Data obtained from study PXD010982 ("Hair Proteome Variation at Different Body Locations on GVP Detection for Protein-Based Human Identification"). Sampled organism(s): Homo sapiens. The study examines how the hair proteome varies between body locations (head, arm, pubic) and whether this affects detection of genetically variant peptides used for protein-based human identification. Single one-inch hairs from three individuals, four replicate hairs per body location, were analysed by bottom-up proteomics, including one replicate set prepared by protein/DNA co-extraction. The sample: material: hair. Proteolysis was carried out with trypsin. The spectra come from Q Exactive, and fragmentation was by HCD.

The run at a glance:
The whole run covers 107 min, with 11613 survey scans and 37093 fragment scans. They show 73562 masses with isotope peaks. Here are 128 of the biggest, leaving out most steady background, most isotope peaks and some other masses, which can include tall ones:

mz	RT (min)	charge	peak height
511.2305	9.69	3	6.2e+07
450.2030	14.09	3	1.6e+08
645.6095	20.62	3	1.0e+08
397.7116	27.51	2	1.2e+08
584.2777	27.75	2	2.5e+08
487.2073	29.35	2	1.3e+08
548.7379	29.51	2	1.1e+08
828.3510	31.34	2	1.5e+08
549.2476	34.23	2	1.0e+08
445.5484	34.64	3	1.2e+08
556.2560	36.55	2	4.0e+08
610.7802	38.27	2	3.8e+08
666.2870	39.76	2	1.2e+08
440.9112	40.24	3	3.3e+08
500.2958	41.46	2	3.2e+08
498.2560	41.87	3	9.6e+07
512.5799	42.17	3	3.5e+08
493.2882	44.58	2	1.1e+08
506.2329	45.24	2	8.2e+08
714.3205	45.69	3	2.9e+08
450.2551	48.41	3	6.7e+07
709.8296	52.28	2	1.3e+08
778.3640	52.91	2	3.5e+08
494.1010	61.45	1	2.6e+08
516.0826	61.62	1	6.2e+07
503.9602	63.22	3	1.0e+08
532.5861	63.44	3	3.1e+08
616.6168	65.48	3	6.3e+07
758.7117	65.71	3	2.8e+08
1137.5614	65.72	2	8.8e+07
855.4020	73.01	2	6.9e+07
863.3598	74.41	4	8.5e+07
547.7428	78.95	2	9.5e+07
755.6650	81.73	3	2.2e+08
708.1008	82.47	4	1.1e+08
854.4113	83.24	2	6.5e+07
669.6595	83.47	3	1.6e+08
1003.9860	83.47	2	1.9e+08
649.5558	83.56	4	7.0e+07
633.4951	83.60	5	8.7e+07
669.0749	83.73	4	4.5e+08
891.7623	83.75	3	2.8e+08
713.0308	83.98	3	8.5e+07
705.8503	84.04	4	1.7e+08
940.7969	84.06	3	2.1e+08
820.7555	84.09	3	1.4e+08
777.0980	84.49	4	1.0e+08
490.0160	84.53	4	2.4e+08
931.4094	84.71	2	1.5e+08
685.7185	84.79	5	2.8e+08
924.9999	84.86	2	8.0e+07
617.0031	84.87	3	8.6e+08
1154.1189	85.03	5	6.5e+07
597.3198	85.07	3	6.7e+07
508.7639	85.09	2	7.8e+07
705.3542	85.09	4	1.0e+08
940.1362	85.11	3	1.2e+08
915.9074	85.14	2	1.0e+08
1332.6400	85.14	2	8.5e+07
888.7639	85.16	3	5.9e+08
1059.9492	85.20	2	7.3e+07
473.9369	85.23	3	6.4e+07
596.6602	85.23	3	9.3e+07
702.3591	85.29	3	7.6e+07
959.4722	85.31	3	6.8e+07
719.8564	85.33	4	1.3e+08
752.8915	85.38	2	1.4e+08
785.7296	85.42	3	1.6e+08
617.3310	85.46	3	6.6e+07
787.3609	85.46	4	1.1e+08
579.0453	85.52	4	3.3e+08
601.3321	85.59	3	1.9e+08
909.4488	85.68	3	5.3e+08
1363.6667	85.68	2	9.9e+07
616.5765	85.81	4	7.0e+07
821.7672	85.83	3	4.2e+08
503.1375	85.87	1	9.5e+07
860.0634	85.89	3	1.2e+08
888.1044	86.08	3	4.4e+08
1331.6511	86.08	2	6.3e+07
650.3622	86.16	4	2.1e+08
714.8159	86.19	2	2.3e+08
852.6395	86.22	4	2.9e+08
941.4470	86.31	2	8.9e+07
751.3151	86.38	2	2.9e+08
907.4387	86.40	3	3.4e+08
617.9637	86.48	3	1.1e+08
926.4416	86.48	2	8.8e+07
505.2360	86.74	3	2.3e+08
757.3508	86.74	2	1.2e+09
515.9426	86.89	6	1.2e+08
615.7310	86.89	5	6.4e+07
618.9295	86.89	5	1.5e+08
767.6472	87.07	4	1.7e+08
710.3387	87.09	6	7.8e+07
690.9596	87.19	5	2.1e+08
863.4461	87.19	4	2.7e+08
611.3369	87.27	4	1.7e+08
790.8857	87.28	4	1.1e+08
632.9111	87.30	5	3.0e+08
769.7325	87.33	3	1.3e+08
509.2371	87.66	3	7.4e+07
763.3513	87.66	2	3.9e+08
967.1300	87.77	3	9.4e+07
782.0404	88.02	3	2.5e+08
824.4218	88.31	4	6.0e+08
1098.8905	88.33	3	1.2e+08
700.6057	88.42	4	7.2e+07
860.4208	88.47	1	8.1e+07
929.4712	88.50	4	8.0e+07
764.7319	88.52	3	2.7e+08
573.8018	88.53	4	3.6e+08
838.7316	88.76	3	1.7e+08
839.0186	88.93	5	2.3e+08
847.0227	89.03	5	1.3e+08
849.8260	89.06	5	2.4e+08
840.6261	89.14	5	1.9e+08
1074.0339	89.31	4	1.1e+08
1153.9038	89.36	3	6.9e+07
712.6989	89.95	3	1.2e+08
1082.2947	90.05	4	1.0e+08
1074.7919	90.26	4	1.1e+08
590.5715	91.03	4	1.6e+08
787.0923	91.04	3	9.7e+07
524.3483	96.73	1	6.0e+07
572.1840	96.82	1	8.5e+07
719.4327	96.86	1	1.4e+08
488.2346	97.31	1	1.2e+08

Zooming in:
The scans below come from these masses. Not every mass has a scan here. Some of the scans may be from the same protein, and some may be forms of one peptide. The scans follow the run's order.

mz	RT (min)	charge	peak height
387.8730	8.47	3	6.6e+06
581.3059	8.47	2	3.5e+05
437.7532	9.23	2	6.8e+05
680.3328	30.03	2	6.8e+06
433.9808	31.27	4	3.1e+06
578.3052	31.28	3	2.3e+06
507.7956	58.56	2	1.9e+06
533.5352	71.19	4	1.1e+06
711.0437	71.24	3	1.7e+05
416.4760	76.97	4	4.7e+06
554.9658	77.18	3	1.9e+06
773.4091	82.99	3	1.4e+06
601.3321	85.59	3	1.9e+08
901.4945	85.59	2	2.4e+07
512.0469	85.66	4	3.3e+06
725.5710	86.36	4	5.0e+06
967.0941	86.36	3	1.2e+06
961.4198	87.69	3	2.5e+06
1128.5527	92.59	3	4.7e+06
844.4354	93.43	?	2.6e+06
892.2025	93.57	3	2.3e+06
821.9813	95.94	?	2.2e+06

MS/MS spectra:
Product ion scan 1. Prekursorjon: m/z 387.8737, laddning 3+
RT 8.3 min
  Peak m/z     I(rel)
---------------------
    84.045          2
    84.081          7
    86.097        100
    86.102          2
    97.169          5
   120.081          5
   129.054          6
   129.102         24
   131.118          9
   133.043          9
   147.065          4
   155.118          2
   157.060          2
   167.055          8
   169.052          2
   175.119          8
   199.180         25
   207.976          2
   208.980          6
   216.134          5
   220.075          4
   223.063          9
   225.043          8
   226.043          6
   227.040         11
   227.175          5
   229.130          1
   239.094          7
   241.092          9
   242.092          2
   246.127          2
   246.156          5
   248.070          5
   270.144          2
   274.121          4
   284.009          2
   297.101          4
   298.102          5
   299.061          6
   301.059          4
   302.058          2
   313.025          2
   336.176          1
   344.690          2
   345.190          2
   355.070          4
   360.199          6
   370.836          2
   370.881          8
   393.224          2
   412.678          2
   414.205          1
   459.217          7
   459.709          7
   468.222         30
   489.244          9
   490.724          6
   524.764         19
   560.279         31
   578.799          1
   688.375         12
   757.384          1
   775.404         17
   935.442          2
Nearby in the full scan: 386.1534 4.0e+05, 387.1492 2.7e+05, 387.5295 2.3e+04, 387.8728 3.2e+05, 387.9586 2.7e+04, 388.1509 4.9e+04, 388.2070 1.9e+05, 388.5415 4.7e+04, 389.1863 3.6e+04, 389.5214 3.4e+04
Interpreted peaks: 84.045 [immonium E-H2O]; 84.081 [immonium K-NH3]; 86.097 [immonium L/I]; 133.043 [immonium C(cam)]; 175.119 [y1]; 199.180 [a2]; 216.134 [int SK]; 220.075 [int C(cam)S-CO]; 227.175 [b2]; 229.130 [y2-NH3]; 246.127 [int LC(cam)-CO]; 246.156 [y2]; 248.070 [int C(cam)S]; 274.121 [int LC(cam)]; 336.176 [y6-NH3²⁺]; 344.690 [y6²⁺]; 360.199 [y3]; 459.217 [y8-H2O²⁺]; 459.709 [y8-NH3²⁺]; 468.222 [y8²⁺]; 489.244 [y4]; 524.764 [y9²⁺]; 560.279 [y5]; 688.375 [y6]; 775.404 [y7]; 935.442 [y8]
Rank 1: ILC(cam)SKAENAR (99%)
Source protein: Keratin, type I cuticular Ha8 (KRT38, O76015) (or a close relative)

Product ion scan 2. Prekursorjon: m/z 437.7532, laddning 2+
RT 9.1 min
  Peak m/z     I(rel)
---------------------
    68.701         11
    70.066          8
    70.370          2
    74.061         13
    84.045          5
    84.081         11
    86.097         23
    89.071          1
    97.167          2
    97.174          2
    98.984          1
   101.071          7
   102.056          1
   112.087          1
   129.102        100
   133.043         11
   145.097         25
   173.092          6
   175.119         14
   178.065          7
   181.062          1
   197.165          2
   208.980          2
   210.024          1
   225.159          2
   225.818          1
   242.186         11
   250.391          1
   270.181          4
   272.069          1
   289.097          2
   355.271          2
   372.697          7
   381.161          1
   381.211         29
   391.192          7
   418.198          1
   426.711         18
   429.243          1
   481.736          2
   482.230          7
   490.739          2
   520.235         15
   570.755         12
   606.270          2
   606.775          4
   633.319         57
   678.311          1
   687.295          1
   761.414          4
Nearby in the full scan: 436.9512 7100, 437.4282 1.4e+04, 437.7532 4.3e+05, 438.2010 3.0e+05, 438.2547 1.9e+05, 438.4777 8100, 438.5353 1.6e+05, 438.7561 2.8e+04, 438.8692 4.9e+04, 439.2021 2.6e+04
Interpreted peaks: 84.045 [immonium E-H2O]; 84.081 [immonium K-NH3]; 86.097 [immonium L/I]; 102.056 [immonium E]; 112.087 [immonium R-NH3]; 175.119 [y1]; 225.159 [b2-NH3]; 242.186 [b2]; 355.271 [b3]; 372.697 [y6-NH3²⁺]; 381.211 [y6²⁺]; 391.192 [y3]; 429.243 [precursor-NH3²⁺]; 520.235 [y4]; 633.319 [y5]; 761.414 [y6]
Rank 1: IKLESER (95%)
Source protein: Keratin, type I cuticular Ha8 (KRT38, O76015) (or a close relative)

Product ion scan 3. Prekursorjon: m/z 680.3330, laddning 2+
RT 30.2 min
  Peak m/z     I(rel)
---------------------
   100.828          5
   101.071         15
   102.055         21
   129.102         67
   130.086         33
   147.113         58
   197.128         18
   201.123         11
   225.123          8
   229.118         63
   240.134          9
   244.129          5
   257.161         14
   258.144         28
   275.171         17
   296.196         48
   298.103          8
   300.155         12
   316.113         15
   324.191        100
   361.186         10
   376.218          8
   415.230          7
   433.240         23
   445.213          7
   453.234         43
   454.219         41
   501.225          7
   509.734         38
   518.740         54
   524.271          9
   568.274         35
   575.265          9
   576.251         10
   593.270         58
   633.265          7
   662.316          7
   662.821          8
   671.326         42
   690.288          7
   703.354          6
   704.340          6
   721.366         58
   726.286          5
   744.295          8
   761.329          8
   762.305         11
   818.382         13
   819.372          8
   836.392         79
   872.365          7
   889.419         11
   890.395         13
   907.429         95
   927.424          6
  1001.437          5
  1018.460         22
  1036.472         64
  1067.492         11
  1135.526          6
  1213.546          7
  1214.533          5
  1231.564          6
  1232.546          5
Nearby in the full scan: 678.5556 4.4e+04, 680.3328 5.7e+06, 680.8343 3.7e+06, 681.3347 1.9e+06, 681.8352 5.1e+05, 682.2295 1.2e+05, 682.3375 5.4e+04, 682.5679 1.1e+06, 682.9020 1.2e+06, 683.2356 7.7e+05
Interpreted peaks: 101.071 [immonium Q]; 102.055 [immonium E]; 129.102 [y1-H2O]; 130.086 [y1-NH3]; 147.113 [y1]; 197.128 [a2]; 201.123 [int VE-CO]; 225.123 [b2]; 229.118 [int VE]; 244.129 [int DK]; 257.161 [y2-H2O]; 258.144 [y2-NH3]; 275.171 [y2]; 296.196 [a3]; 298.103 [int EAD-H2O]; 300.155 [int VEA]; 316.113 [int EAD]; 324.191 [b3]; 361.186 [y6²⁺]; 376.218 [y3]; 415.230 [y4-H2O]; 433.240 [y4]; 445.213 [y8-H2O²⁺]; 453.234 [b4]; 454.219 [y8²⁺]; 509.734 [y9-H2O²⁺]; 518.740 [y9²⁺]; 524.271 [b5]; 568.274 [y10²⁺]; 575.265 [y5-H2O]; 593.270 [y5]; 671.326 [precursor-H2O²⁺]; 703.354 [y6-H2O]; 704.340 [y6-NH3]; 721.366 [y6]; 818.382 [y7-H2O]; 819.372 [y7-NH3]; 836.392 [y7]; 889.419 [y8-H2O]; 890.395 [y8-NH3]; 907.429 [y8]; 927.424 [b8]; 1018.460 [y9-H2O]; 1036.472 [y9]; 1213.546 [b11]
Rank 1: (pyro)-QLVEADKC(cam)GTQK (99%)
Source protein: Keratin, type I cuticular Ha8 (KRT38, O76015) (or a close relative)

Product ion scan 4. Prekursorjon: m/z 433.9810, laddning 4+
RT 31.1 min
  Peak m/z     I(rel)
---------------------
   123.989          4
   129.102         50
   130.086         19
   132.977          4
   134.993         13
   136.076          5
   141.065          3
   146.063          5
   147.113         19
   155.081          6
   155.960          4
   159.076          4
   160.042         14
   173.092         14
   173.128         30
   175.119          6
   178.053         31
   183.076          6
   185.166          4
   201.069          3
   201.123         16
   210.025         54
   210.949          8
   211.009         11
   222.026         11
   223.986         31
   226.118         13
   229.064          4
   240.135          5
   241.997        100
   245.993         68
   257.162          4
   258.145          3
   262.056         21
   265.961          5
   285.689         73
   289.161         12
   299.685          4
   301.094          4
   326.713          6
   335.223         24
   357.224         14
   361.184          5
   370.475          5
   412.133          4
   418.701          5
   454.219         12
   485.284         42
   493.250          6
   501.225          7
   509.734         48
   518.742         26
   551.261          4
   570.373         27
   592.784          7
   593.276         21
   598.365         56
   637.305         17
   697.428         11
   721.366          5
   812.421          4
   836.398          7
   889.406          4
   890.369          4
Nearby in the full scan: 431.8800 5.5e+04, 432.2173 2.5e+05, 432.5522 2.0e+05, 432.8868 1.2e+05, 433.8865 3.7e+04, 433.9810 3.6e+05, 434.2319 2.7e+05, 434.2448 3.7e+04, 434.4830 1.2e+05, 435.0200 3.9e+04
Compared with scan 3, this peptide measures about 373.24 Da heavier. The peaks in common include that scan's y1, y5, y6, y6²⁺, y7, y8²⁺ and y9²⁺. Moved by the same mass: that scan's b2 to 598.365 (b5 here), b3 to 697.428 (b6 here).
Interpreted peaks: 129.102 [y1-H2O]; 130.086 [y1-NH3]; 147.113 [y1]; 173.128 [a2]; 201.123 [b2]; 257.162 [y2-H2O]; 258.145 [y2-NH3]; 299.685 [b5²⁺]; 357.224 [b3]; 361.184 [y6²⁺]; 418.701 [y7²⁺]; 454.219 [y8²⁺]; 485.284 [b4]; 509.734 [y9-H2O²⁺]; 518.742 [y9²⁺]; 570.373 [a5]; 593.276 [y5]; 598.365 [b5]; 697.428 [b6]; 721.366 [y6]; 836.398 [y7]
Rank 1: SLRQLVEADKC(cam)GTQK (99%)
Source protein: Keratin, type I cuticular Ha8 (KRT38, O76015) (or a close relative)

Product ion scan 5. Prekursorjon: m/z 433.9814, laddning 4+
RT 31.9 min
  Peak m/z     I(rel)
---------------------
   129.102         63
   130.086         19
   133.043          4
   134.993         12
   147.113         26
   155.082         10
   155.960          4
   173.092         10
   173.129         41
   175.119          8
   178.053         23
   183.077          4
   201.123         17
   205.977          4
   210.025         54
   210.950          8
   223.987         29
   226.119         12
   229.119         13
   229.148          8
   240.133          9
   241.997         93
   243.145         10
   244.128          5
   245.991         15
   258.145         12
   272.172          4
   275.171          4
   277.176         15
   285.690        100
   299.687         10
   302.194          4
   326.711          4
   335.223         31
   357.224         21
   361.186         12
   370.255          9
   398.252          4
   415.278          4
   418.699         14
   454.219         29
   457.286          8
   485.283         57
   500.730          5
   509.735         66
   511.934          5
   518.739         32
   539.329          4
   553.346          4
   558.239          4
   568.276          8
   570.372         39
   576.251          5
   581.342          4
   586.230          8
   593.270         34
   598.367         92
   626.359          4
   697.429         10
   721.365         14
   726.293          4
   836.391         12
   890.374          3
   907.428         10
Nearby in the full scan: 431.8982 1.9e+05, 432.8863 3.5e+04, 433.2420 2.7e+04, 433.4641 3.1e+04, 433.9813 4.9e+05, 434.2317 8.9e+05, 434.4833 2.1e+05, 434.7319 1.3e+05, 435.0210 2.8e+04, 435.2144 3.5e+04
The same precursor as scan 4. Recurring here: that scan's y1, y5, y6, y6²⁺, y7, y7²⁺, y8²⁺ and y9²⁺.
Interpreted peaks: 129.102 [y1-H2O]; 130.086 [y1-NH3]; 133.043 [immonium C(cam)]; 147.113 [y1]; 173.129 [a2]; 201.123 [b2]; 229.119 [int VE]; 243.145 [b4²⁺]; 244.128 [int DK]; 258.145 [y2-NH3]; 275.171 [y2]; 299.687 [b5²⁺]; 357.224 [b3]; 361.186 [y6²⁺]; 398.252 [int LRQ]; 418.699 [y7²⁺]; 454.219 [y8²⁺]; 457.286 [a4]; 485.283 [b4]; 509.735 [y9-H2O²⁺]; 518.739 [y9²⁺]; 568.276 [y10²⁺]; 570.372 [a5]; 581.342 [b5-NH3]; 593.270 [y5]; 598.367 [b5]; 697.429 [b6]; 721.365 [y6]; 836.391 [y7]; 907.428 [y8]
Rank 1: SLRQLVEADKC(cam)GTQK (99%)
Source protein: Keratin, type I cuticular Ha8 (KRT38, O76015) (or a close relative)

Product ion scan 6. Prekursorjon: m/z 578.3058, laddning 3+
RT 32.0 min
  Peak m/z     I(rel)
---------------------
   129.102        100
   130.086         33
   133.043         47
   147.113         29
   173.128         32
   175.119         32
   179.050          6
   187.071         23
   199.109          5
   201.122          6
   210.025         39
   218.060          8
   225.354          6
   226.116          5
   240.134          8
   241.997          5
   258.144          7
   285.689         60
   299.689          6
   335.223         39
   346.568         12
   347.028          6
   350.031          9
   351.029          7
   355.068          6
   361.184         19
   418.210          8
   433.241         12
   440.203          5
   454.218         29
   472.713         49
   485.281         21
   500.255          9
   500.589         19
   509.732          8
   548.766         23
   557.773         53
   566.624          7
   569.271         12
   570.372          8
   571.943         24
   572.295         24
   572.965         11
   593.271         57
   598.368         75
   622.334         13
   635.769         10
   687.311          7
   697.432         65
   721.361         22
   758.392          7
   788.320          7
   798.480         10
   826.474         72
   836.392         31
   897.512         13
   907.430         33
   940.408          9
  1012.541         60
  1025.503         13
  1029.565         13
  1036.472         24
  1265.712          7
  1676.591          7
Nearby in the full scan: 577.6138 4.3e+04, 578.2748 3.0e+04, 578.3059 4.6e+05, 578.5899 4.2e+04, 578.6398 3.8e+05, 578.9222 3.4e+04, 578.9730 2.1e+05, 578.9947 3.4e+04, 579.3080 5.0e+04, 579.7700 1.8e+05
Same neutral mass as scan 4, in a different charge state. The peaks in common include that scan's b5²⁺, b6, y1, y5, y6, y6²⁺, y7 and y8²⁺.
Interpreted peaks: 129.102 [y1-H2O]; 130.086 [y1-NH3]; 133.043 [immonium C(cam)]; 147.113 [y1]; 173.128 [a2]; 187.071 [int AD]; 201.122 [b2]; 218.060 [int C(cam)G]; 258.144 [y2-NH3]; 299.689 [b5²⁺]; 361.184 [y6²⁺]; 433.241 [y4]; 454.218 [y8²⁺]; 485.281 [b4]; 509.732 [y9-H2O²⁺]; 570.372 [a5]; 572.295 [precursor-H2O³⁺]; 593.271 [y5]; 598.368 [b5]; 697.432 [b6]; 721.361 [y6]; 758.392 [y13-NH3²⁺]; 798.480 [a7]; 826.474 [b7]; 836.392 [y7]; 897.512 [b8]; 907.430 [y8]; 1012.541 [b9]; 1036.472 [y9]
Rank 1: SLRQLVEADKC(cam)GTQK (99%)
Source protein: Keratin, type I cuticular Ha8 (KRT38, O76015) (or a close relative)

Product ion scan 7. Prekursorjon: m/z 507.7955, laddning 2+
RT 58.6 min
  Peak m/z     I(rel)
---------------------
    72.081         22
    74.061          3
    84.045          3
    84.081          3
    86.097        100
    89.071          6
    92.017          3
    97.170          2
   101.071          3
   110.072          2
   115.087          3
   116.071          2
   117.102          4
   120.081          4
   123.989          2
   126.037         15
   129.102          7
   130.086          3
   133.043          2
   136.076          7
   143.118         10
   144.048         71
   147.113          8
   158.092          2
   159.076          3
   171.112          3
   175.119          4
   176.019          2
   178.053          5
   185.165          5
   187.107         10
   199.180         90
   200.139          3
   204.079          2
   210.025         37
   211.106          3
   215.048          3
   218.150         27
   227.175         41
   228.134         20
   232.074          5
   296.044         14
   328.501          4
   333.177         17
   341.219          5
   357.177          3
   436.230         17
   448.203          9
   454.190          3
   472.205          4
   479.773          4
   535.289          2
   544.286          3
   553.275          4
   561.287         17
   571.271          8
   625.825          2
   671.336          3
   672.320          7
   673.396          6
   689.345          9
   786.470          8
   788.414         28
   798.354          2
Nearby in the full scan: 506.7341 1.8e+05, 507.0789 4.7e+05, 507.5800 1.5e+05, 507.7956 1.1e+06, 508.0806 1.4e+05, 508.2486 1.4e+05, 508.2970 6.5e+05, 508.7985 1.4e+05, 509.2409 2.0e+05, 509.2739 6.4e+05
Interpreted peaks: 72.081 [immonium V]; 84.045 [immonium Q-NH3]; 84.081 [immonium K-NH3]; 86.097 [immonium L/I]; 101.071 [immonium Q]; 129.102 [y1-H2O]; 130.086 [y1-NH3]; 147.113 [y1]; 199.180 [a2]; 200.139 [y2-H2O]; 218.150 [y2]; 227.175 [b2]; 228.134 [int VQ]; 333.177 [y3]; 341.219 [int IVQ]; 357.177 [int QID]; 448.203 [y4]; 472.205 [int QIDN(deam)]; 561.287 [y5]; 671.336 [y6-H2O]; 672.320 [y6-NH3]; 689.345 [y6]; 788.414 [y7]
Rank 1: LIVQIDN(deam)AK (99%)
Source protein: Keratin, type I cuticular Ha8 (KRT38, O76015) (or a close relative)

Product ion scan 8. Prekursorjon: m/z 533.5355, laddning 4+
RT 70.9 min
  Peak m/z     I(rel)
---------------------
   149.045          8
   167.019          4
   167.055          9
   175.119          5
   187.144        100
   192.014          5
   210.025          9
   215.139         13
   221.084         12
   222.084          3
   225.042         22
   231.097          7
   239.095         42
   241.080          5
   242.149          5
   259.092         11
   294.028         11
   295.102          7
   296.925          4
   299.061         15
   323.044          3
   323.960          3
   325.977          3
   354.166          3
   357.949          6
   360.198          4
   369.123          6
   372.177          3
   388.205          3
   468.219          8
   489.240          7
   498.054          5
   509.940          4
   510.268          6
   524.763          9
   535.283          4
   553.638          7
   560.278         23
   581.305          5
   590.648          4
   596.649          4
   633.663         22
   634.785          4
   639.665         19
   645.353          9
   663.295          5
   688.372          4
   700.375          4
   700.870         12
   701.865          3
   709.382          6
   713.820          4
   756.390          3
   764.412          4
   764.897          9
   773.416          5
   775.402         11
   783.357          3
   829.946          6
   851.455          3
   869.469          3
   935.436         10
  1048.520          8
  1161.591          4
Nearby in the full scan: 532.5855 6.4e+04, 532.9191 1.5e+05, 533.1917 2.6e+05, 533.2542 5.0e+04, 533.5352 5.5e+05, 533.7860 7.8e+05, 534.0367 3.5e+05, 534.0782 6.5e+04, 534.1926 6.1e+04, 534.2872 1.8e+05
Relative to scan 1, the neutral mass is about 969.51 Da heavier. Shared peaks include scan 1's y3, y4, y5, y6, y7, y8, y8²⁺ and y9²⁺.
Interpreted peaks: 175.119 [y1]; 187.144 [a2]; 215.139 [b2]; 231.097 [int EE-CO]; 241.080 [int EE-H2O]; 242.149 [int LQ]; 259.092 [int EE]; 354.166 [int IEE-H2O]; 360.198 [y3]; 372.177 [int IEE]; 388.205 [y7²⁺]; 468.219 [y8²⁺]; 489.240 [y4]; 524.763 [y9²⁺]; 553.638 [y14³⁺]; 560.278 [y5]; 581.305 [y10²⁺]; 596.649 [y15³⁺]; 639.665 [y16³⁺]; 645.353 [y11²⁺]; 688.372 [y6]; 700.375 [y12-H2O²⁺]; 700.870 [y12-NH3²⁺]; 709.382 [y12²⁺]; 764.412 [y13-H2O²⁺]; 764.897 [y13-NH3²⁺]; 773.416 [y13²⁺]; 775.402 [y7]; 829.946 [y14²⁺]; 935.436 [y8]; 1048.520 [y9]; 1161.591 [y10]
Rank 1: TIEELQQKILC(cam)SKAENAR (99%)
Source protein: Keratin, type I cuticular Ha8 (KRT38, O76015) (or a close relative)

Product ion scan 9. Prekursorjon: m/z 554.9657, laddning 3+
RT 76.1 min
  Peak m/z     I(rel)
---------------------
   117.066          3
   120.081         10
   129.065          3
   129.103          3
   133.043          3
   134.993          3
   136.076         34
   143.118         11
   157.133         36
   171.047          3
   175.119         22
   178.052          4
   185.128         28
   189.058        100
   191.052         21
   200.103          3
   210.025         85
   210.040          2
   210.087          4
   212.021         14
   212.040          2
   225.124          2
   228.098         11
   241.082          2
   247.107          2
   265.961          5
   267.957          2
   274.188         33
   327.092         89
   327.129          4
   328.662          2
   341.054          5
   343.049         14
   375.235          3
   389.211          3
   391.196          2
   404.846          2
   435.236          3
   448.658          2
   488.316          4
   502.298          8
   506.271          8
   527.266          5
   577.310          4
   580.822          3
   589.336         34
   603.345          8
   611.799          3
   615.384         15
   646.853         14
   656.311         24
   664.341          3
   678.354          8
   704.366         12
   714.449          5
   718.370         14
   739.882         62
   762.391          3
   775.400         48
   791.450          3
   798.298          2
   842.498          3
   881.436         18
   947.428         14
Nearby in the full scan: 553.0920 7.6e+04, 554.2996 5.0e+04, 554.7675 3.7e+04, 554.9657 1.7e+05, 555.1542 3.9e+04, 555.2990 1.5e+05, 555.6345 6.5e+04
Against scan 2, this peptide measures about 788.38 Da heavier. Shared peaks include that scan's y1 and y3. Moved by the same mass, divided by the ion's charge: that scan's y6²⁺ to 775.400 (y13²⁺ here).
Interpreted peaks: 120.081 [immonium F]; 157.133 [a2]; 175.119 [y1]; 185.128 [b2]; 391.196 [y3]; 580.822 [y9-NH3²⁺]; 589.336 [y9²⁺]; 646.853 [y10²⁺]; 704.366 [y11²⁺]; 739.882 [y12²⁺]; 775.400 [y13²⁺]
Rank 1: LAADDFRIKLESER (99%)
Source protein: Keratin, type I cuticular Ha8 (KRT38, O76015) (or a close relative)

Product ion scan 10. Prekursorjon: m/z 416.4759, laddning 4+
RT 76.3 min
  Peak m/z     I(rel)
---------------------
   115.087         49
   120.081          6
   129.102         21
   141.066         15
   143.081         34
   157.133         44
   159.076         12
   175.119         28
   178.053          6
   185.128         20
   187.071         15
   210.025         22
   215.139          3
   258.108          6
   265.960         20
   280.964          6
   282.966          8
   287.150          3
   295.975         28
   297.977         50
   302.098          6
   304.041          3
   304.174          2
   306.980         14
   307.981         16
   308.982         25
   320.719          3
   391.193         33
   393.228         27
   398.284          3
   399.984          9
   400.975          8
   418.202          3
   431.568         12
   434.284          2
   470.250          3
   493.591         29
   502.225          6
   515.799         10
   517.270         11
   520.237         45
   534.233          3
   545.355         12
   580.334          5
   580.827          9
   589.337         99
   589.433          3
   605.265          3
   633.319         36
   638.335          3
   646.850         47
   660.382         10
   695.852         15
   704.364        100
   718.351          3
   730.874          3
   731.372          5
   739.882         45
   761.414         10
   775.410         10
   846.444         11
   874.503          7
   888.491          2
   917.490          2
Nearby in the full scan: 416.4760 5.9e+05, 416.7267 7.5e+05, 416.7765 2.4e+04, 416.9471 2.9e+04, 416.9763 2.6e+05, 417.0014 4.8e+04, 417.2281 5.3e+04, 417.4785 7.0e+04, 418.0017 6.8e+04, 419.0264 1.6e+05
Same neutral mass as scan 9, at another charge and at about the same time. Shared peaks include scan 9's b2, y1, y3, y9²⁺, y10²⁺, y11²⁺ and y12²⁺.
Interpreted peaks: 115.087 [int AA-CO]; 120.081 [immonium F]; 143.081 [int AA]; 157.133 [a2]; 159.076 [int AD-CO]; 175.119 [y1]; 185.128 [b2]; 187.071 [int AD]; 258.108 [int AAD]; 302.098 [int ADD]; 304.174 [int FR]; 391.193 [y3]; 393.228 [y9³⁺]; 398.284 [int RIK]; 431.568 [y10³⁺]; 493.591 [y12³⁺]; 502.225 [y4-H2O]; 515.799 [y8²⁺]; 517.270 [y13³⁺]; 520.237 [y4]; 534.233 [int DDFR]; 545.355 [int FRIK]; 580.334 [y9-H2O²⁺]; 580.827 [y9-NH3²⁺]; 589.337 [y9²⁺]; 633.319 [y5]; 638.335 [y10-NH3²⁺]; 646.850 [y10²⁺]; 695.852 [y11-NH3²⁺]; 704.364 [y11²⁺]; 730.874 [y12-H2O²⁺]; 731.372 [y12-NH3²⁺]; 739.882 [y12²⁺]; 761.414 [y6]; 874.503 [y7]
Rank 1: LAADDFRIKLESER (99%)
Source protein: Keratin, type I cuticular Ha8 (KRT38, O76015) (or a close relative)

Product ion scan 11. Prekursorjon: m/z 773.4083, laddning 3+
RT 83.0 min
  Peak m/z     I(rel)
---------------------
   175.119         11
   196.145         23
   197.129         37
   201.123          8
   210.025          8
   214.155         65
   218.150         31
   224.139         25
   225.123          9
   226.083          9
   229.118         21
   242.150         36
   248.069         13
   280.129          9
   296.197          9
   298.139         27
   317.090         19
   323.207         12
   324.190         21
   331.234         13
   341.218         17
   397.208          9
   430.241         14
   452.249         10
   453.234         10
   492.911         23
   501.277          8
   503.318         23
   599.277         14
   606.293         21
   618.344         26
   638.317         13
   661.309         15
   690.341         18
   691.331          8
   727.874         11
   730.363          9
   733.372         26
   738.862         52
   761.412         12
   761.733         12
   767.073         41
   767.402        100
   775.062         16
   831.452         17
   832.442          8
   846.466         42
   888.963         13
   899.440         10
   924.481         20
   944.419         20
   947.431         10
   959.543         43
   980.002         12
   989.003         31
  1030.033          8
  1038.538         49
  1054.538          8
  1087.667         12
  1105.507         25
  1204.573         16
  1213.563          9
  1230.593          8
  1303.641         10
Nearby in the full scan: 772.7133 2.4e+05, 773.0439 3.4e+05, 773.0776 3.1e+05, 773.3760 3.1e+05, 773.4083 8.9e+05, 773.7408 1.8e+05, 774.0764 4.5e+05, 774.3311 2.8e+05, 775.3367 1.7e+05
Interpreted peaks: 201.123 [y2-NH3]; 214.155 [a2]; 218.150 [y2]; 224.139 [b2-H2O]; 225.123 [b2-NH3]; 229.118 [int VE]; 242.150 [b2]; 323.207 [b3-H2O]; 324.190 [b3-NH3]; 331.234 [y3]; 341.218 [b3]; 452.249 [b4-H2O]; 453.234 [b4-NH3]; 503.318 [y5]; 618.344 [y6]; 638.317 [b6-H2O]; 727.874 [b13-NH3²⁺]; 733.372 [y7]; 767.073 [precursor-H2O³⁺]; 767.402 [y14²⁺]; 831.452 [y15²⁺]; 846.466 [y8]; 888.963 [y16²⁺]; 899.440 [b16-NH3²⁺]; 924.481 [y17²⁺]; 959.543 [y9]; 980.002 [y18-H2O²⁺]; 989.003 [y18²⁺]; 1030.033 [y19-NH3²⁺]; 1038.538 [y19²⁺]; 1213.563 [b11-NH3]; 1230.593 [b11]
Rank 1: QLVEADKC(cam)GTQKLLDDATLAK selected as M+1 (99%)
Source protein: Keratin, type I cuticular Ha8 (KRT38, O76015) (or a close relative)

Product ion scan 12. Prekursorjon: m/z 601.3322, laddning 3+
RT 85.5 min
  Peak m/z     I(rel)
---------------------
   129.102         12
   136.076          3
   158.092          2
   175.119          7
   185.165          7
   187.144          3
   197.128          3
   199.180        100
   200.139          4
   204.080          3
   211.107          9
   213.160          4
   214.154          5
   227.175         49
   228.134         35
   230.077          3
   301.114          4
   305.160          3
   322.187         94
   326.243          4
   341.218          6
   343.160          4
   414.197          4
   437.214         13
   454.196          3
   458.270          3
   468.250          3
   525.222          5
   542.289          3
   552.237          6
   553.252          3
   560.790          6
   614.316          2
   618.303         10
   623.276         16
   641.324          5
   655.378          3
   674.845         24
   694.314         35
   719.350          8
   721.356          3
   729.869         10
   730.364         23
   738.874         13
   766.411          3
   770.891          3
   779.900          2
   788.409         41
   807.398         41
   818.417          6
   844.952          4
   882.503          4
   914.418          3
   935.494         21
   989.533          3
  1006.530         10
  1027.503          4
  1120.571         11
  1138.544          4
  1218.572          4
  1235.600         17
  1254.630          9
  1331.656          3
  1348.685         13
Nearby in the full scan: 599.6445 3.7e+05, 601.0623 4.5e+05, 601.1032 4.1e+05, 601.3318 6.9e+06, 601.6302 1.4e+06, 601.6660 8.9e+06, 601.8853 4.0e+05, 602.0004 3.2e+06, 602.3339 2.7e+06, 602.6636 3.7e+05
Relative to scan 7, the neutral mass is about 787.40 Da heavier. The peaks in common include scan 7's b2. Shifted by that mass: that scan's y3 to 1120.571 (y10 here), y4 to 1235.600 (y11 here), y5 to 1348.685 (y12 here).
Interpreted peaks: 158.092 [y1-NH3]; 175.119 [y1]; 185.165 [int IV-CO]; 199.180 [a2]; 200.139 [int AK]; 213.160 [int IV]; 227.175 [b2]; 228.134 [int VQ]; 230.077 [int DN]; 301.114 [int DNA]; 305.160 [y2-NH3]; 322.187 [y2]; 326.243 [b3]; 341.218 [int IVQ]; 343.160 [int IDN]; 414.197 [int IDNA]; 437.214 [y3]; 468.250 [y8²⁺]; 552.237 [y4]; 560.790 [y10²⁺]; 618.303 [y11²⁺]; 623.276 [y5]; 674.845 [y12²⁺]; 694.314 [y6]; 729.869 [y13-H2O²⁺]; 730.364 [y13-NH3²⁺]; 738.874 [y13²⁺]; 779.900 [y14-NH3²⁺]; 788.409 [y14²⁺]; 807.398 [y7]; 844.952 [y15²⁺]; 935.494 [y8]; 1006.530 [y9]; 1120.571 [y10]; 1218.572 [y11-NH3]; 1235.600 [y11]; 1331.656 [y12-NH3]; 1348.685 [y12]
Rank 1: LIVQIDNAKLAADDFR (99%)
Source protein: Keratin, type I cuticular Ha8 (KRT38, O76015) (or a close relative)

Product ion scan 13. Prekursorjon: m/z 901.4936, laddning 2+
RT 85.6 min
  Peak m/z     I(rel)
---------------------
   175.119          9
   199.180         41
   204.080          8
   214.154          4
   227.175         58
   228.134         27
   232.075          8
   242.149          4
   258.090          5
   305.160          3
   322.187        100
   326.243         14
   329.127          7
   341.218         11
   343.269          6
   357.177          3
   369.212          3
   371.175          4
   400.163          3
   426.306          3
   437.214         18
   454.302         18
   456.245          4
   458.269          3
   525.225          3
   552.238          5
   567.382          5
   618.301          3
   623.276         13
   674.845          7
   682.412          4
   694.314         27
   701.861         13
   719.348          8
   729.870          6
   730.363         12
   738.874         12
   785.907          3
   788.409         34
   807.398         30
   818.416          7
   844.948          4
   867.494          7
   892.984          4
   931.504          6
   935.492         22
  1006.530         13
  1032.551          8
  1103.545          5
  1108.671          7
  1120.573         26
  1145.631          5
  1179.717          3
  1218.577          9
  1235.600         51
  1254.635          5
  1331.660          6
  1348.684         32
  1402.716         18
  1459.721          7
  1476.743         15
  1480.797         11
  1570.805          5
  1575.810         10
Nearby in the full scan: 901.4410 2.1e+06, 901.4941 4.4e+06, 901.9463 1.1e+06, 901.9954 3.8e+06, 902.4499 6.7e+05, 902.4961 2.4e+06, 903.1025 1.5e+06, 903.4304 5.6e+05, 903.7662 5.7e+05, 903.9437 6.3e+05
The same neutral mass as scan 12, at another charge and at about the same time. The peaks in common include scan 12's y10, y11, y11²⁺, y12, y12²⁺, y13²⁺, y14²⁺ and y15²⁺.
Interpreted peaks: 175.119 [y1]; 199.180 [a2]; 214.154 [int QI-CO]; 227.175 [b2]; 228.134 [int VQ]; 242.149 [int QI]; 305.160 [y2-NH3]; 322.187 [y2]; 326.243 [b3]; 341.218 [int IVQ]; 357.177 [int QID]; 426.306 [a4]; 437.214 [y3]; 454.302 [b4]; 456.245 [int VQID]; 552.238 [y4]; 567.382 [b5]; 618.301 [y11²⁺]; 623.276 [y5]; 674.845 [y12²⁺]; 682.412 [b6]; 694.314 [y6]; 729.870 [y13-H2O²⁺]; 730.363 [y13-NH3²⁺]; 738.874 [y13²⁺]; 788.409 [y14²⁺]; 807.398 [y7]; 844.948 [y15²⁺]; 867.494 [b8]; 892.984 [precursor-NH3²⁺]; 935.492 [y8]; 1006.530 [y9]; 1103.545 [y10-NH3]; 1108.671 [b10]; 1120.573 [y10]; 1179.717 [b11]; 1218.577 [y11-NH3]; 1235.600 [y11]; 1331.660 [y12-NH3]; 1348.684 [y12]; 1459.721 [y13-NH3]; 1476.743 [y13]; 1480.797 [b14]; 1575.810 [y14]
Rank 1: LIVQIDNAKLAADDFR (99%)
Source protein: Keratin, type I cuticular Ha8 (KRT38, O76015) (or a close relative)

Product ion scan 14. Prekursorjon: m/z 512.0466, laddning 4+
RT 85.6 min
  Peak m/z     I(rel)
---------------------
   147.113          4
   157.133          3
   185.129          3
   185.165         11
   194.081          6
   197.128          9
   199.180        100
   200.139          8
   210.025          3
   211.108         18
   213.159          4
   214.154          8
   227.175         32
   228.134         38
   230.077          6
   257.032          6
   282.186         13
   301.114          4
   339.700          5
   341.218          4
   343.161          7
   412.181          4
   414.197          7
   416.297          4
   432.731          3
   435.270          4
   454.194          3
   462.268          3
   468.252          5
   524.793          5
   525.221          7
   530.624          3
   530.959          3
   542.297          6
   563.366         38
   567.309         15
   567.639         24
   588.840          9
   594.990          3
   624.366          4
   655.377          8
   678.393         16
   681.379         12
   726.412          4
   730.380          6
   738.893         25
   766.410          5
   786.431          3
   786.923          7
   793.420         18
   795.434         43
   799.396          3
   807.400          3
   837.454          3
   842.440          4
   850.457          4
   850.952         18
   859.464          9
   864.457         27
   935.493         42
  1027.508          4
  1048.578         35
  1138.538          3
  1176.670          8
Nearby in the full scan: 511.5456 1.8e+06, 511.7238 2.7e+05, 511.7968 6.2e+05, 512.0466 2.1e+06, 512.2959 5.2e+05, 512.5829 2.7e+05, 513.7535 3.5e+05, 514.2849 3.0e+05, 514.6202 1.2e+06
Interpreted peaks: 147.113 [y1]; 157.133 [int LA-CO]; 185.129 [int LA]; 185.165 [int IV-CO]; 199.180 [a2]; 200.139 [y3-NH3²⁺]; 213.159 [int IV]; 227.175 [b2]; 228.134 [int VQ]; 230.077 [int DN]; 282.186 [y4²⁺]; 301.114 [int DNA]; 339.700 [y5²⁺]; 341.218 [int IVQ]; 343.161 [int IDN]; 414.197 [int IDNA]; 416.297 [y3]; 432.731 [y7²⁺]; 468.252 [y8²⁺]; 524.793 [y9²⁺]; 530.624 [y14³⁺]; 530.959 [y14³⁺ M+1]; 563.366 [y4]; 588.840 [y10²⁺]; 678.393 [y5]; 681.379 [y12²⁺]; 730.380 [y13-NH3²⁺]; 738.893 [y13²⁺]; 786.431 [y14-H2O²⁺]; 786.923 [y14-NH3²⁺]; 793.420 [y6]; 795.434 [y14²⁺]; 850.952 [y15-NH3²⁺]; 859.464 [y15²⁺]; 864.457 [y7]; 935.493 [y8]; 1048.578 [y9]; 1176.670 [y10]
Rank 1: LIVQIDNAKLAADDFRIK selected as M+2 (99%)
Source protein: Keratin, type I cuticular Ha8 (KRT38, O76015) (or a close relative)

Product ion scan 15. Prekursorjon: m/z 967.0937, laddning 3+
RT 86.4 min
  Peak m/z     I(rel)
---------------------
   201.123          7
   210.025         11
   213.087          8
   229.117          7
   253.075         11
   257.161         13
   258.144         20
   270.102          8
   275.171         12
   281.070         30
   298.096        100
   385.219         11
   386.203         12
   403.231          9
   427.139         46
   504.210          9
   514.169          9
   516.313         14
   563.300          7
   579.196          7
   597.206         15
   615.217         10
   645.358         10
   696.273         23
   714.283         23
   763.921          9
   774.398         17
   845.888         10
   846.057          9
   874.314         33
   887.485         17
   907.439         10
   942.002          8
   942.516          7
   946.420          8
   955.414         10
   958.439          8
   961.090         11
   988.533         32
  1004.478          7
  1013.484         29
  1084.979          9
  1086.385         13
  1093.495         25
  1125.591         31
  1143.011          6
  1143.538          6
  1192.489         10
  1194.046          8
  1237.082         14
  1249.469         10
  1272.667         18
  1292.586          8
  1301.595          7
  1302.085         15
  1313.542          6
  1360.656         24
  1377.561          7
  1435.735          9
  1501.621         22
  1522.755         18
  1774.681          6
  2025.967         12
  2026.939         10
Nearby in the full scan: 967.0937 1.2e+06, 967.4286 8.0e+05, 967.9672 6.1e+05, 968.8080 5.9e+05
Interpreted peaks: 201.123 [int TV]; 213.087 [int PD]; 257.161 [y2-H2O]; 258.144 [y2-NH3]; 270.102 [a2]; 275.171 [y2]; 298.096 [b2]; 385.219 [y3-H2O]; 386.203 [y3-NH3]; 403.231 [y3]; 427.139 [b3]; 504.210 [int PDYQ]; 514.169 [b4]; 516.313 [y4]; 563.300 [y9²⁺]; 597.206 [b5-H2O]; 615.217 [b5]; 645.358 [y5]; 696.273 [b6-H2O]; 714.283 [b6]; 774.398 [y6]; 874.314 [b7]; 887.485 [y7]; 907.439 [y14²⁺]; 961.090 [precursor-H2O³⁺]; 988.533 [y8]; 1004.478 [y16-H2O²⁺]; 1013.484 [y16²⁺]; 1084.979 [y17-NH3²⁺]; 1086.385 [b9]; 1093.495 [y17²⁺]; 1125.591 [y9]; 1192.489 [b19²⁺]; 1237.082 [y20²⁺]; 1249.469 [b10]; 1272.667 [y10]; 1292.586 [y21-H2O²⁺]; 1301.595 [y21²⁺]; 1302.085 [y21²⁺ M+1]; 1435.735 [y11]; 1522.755 [y12]; 1774.681 [b14]; 2025.967 [y16]
Rank 1: C(cam)HESTVC(cam)PDYQSYFHTIEELQQK (99%)
Source protein: Keratin, type I cuticular Ha8 (KRT38, O76015) (or a close relative)

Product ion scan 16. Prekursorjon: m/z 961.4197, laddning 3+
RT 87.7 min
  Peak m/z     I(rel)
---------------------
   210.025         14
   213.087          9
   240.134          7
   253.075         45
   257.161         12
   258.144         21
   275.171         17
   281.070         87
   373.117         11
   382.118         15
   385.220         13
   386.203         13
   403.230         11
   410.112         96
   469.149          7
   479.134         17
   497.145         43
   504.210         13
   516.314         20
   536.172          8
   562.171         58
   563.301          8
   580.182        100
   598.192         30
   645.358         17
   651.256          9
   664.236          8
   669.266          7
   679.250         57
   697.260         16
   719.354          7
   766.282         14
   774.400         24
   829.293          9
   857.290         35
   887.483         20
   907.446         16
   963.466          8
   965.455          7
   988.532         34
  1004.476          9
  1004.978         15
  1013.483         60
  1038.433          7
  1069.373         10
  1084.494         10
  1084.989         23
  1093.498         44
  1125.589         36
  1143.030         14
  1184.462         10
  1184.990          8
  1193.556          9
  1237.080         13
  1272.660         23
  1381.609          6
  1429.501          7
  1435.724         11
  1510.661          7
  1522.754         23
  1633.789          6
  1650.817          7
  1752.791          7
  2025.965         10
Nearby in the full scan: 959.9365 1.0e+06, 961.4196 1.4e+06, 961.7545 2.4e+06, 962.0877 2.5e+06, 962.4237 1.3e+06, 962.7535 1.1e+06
Compared with scan 15, the neutral mass is about 17.02 Da lighter. The peaks in common include that scan's y10, y11, y12, y14²⁺, y16, y16²⁺, y17²⁺ and y20²⁺. Moved by the same mass: scan 15's b2 to 281.070, b3 to 410.112, b4 to 497.145, b5 to 598.192, b6 to 697.260.
Interpreted peaks: 213.087 [int PD]; 253.075 [a2]; 257.161 [y2-H2O]; 258.144 [y2-NH3]; 275.171 [y2]; 281.070 [b2]; 373.117 [int C(cam)PD]; 382.118 [a3]; 385.220 [y3-H2O]; 386.203 [y3-NH3]; 403.230 [y3]; 410.112 [b3]; 469.149 [a4]; 479.134 [b4-H2O]; 497.145 [b4]; 504.210 [int PDYQ]; 516.314 [y4]; 563.301 [y9²⁺]; 580.182 [b5-H2O]; 598.192 [b5]; 645.358 [y5]; 669.266 [a6]; 679.250 [b6-H2O]; 697.260 [b6]; 774.400 [y6]; 829.293 [a7]; 857.290 [b7]; 887.483 [y7]; 907.446 [y14²⁺]; 988.532 [y8]; 1004.476 [y16-H2O²⁺]; 1004.978 [y16-H2O²⁺ M+1]; 1013.483 [y16²⁺]; 1069.373 [b9]; 1084.494 [y17-H2O²⁺]; 1084.989 [y17-NH3²⁺]; 1093.498 [y17²⁺]; 1125.589 [y9]; 1143.030 [y18²⁺]; 1193.556 [y19²⁺]; 1237.080 [y20²⁺]; 1272.660 [y10]; 1435.724 [y11]; 1522.754 [y12]; 1633.789 [y13-NH3]; 1650.817 [y13]; 2025.965 [y16]
Rank 1: C(pyrocam)HESTVC(cam)PDYQSYFHTIEELQQK (75%)
Source protein: Keratin, type I cuticular Ha8 (KRT38, O76015) (or a close relative), if the peptide is right

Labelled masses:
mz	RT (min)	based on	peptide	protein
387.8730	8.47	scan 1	ILC(cam)SKAENAR	KRT38 (or a close relative)
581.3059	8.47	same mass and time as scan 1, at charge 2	ILC(cam)SKAENAR	KRT38 (or a close relative)
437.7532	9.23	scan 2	IKLESER	KRT38 (or a close relative)
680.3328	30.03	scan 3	(pyro)-QLVEADKC(cam)GTQK	KRT38 (or a close relative)
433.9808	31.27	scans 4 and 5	SLRQLVEADKC(cam)GTQK	KRT38 (or a close relative)
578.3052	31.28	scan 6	SLRQLVEADKC(cam)GTQK	KRT38 (or a close relative)
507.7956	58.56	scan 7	LIVQIDN(deam)AK	KRT38 (or a close relative)
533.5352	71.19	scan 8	TIEELQQKILC(cam)SKAENAR	KRT38 (or a close relative)
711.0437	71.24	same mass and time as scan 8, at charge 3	TIEELQQKILC(cam)SKAENAR	KRT38 (or a close relative)
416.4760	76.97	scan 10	LAADDFRIKLESER	KRT38 (or a close relative)
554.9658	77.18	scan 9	LAADDFRIKLESER	KRT38 (or a close relative)
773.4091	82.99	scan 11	QLVEADKC(cam)GTQKLLDDATLAK selected as M+1	KRT38 (or a close relative)
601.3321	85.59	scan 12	LIVQIDNAKLAADDFR	KRT38 (or a close relative)
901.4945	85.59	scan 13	LIVQIDNAKLAADDFR	KRT38 (or a close relative)
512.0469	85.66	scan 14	LIVQIDNAKLAADDFRIK selected as M+2	KRT38 (or a close relative)
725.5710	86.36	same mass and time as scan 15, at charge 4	C(cam)HESTVC(cam)PDYQSYFHTIEELQQK	KRT38 (or a close relative)
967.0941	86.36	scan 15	C(cam)HESTVC(cam)PDYQSYFHTIEELQQK	KRT38 (or a close relative)
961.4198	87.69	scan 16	C(pyrocam)HESTVC(cam)PDYQSYFHTIEELQQK (uncertain)	KRT38 (or a close relative), if the peptide is right
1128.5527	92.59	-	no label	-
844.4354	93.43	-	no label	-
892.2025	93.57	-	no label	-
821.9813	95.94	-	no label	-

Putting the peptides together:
- Scans 1, 2, 3, 4, 5, 6, 7, 8, 9, 10, 11, 12, 13, 14 and 15: 11 peptides of Keratin, type I cuticular Ha8 (KRT38, O76015). These scans cover residues 142-221 of its 456 residues. 9 of the peptides could also come from a close relative. Scan 16 may belong here too.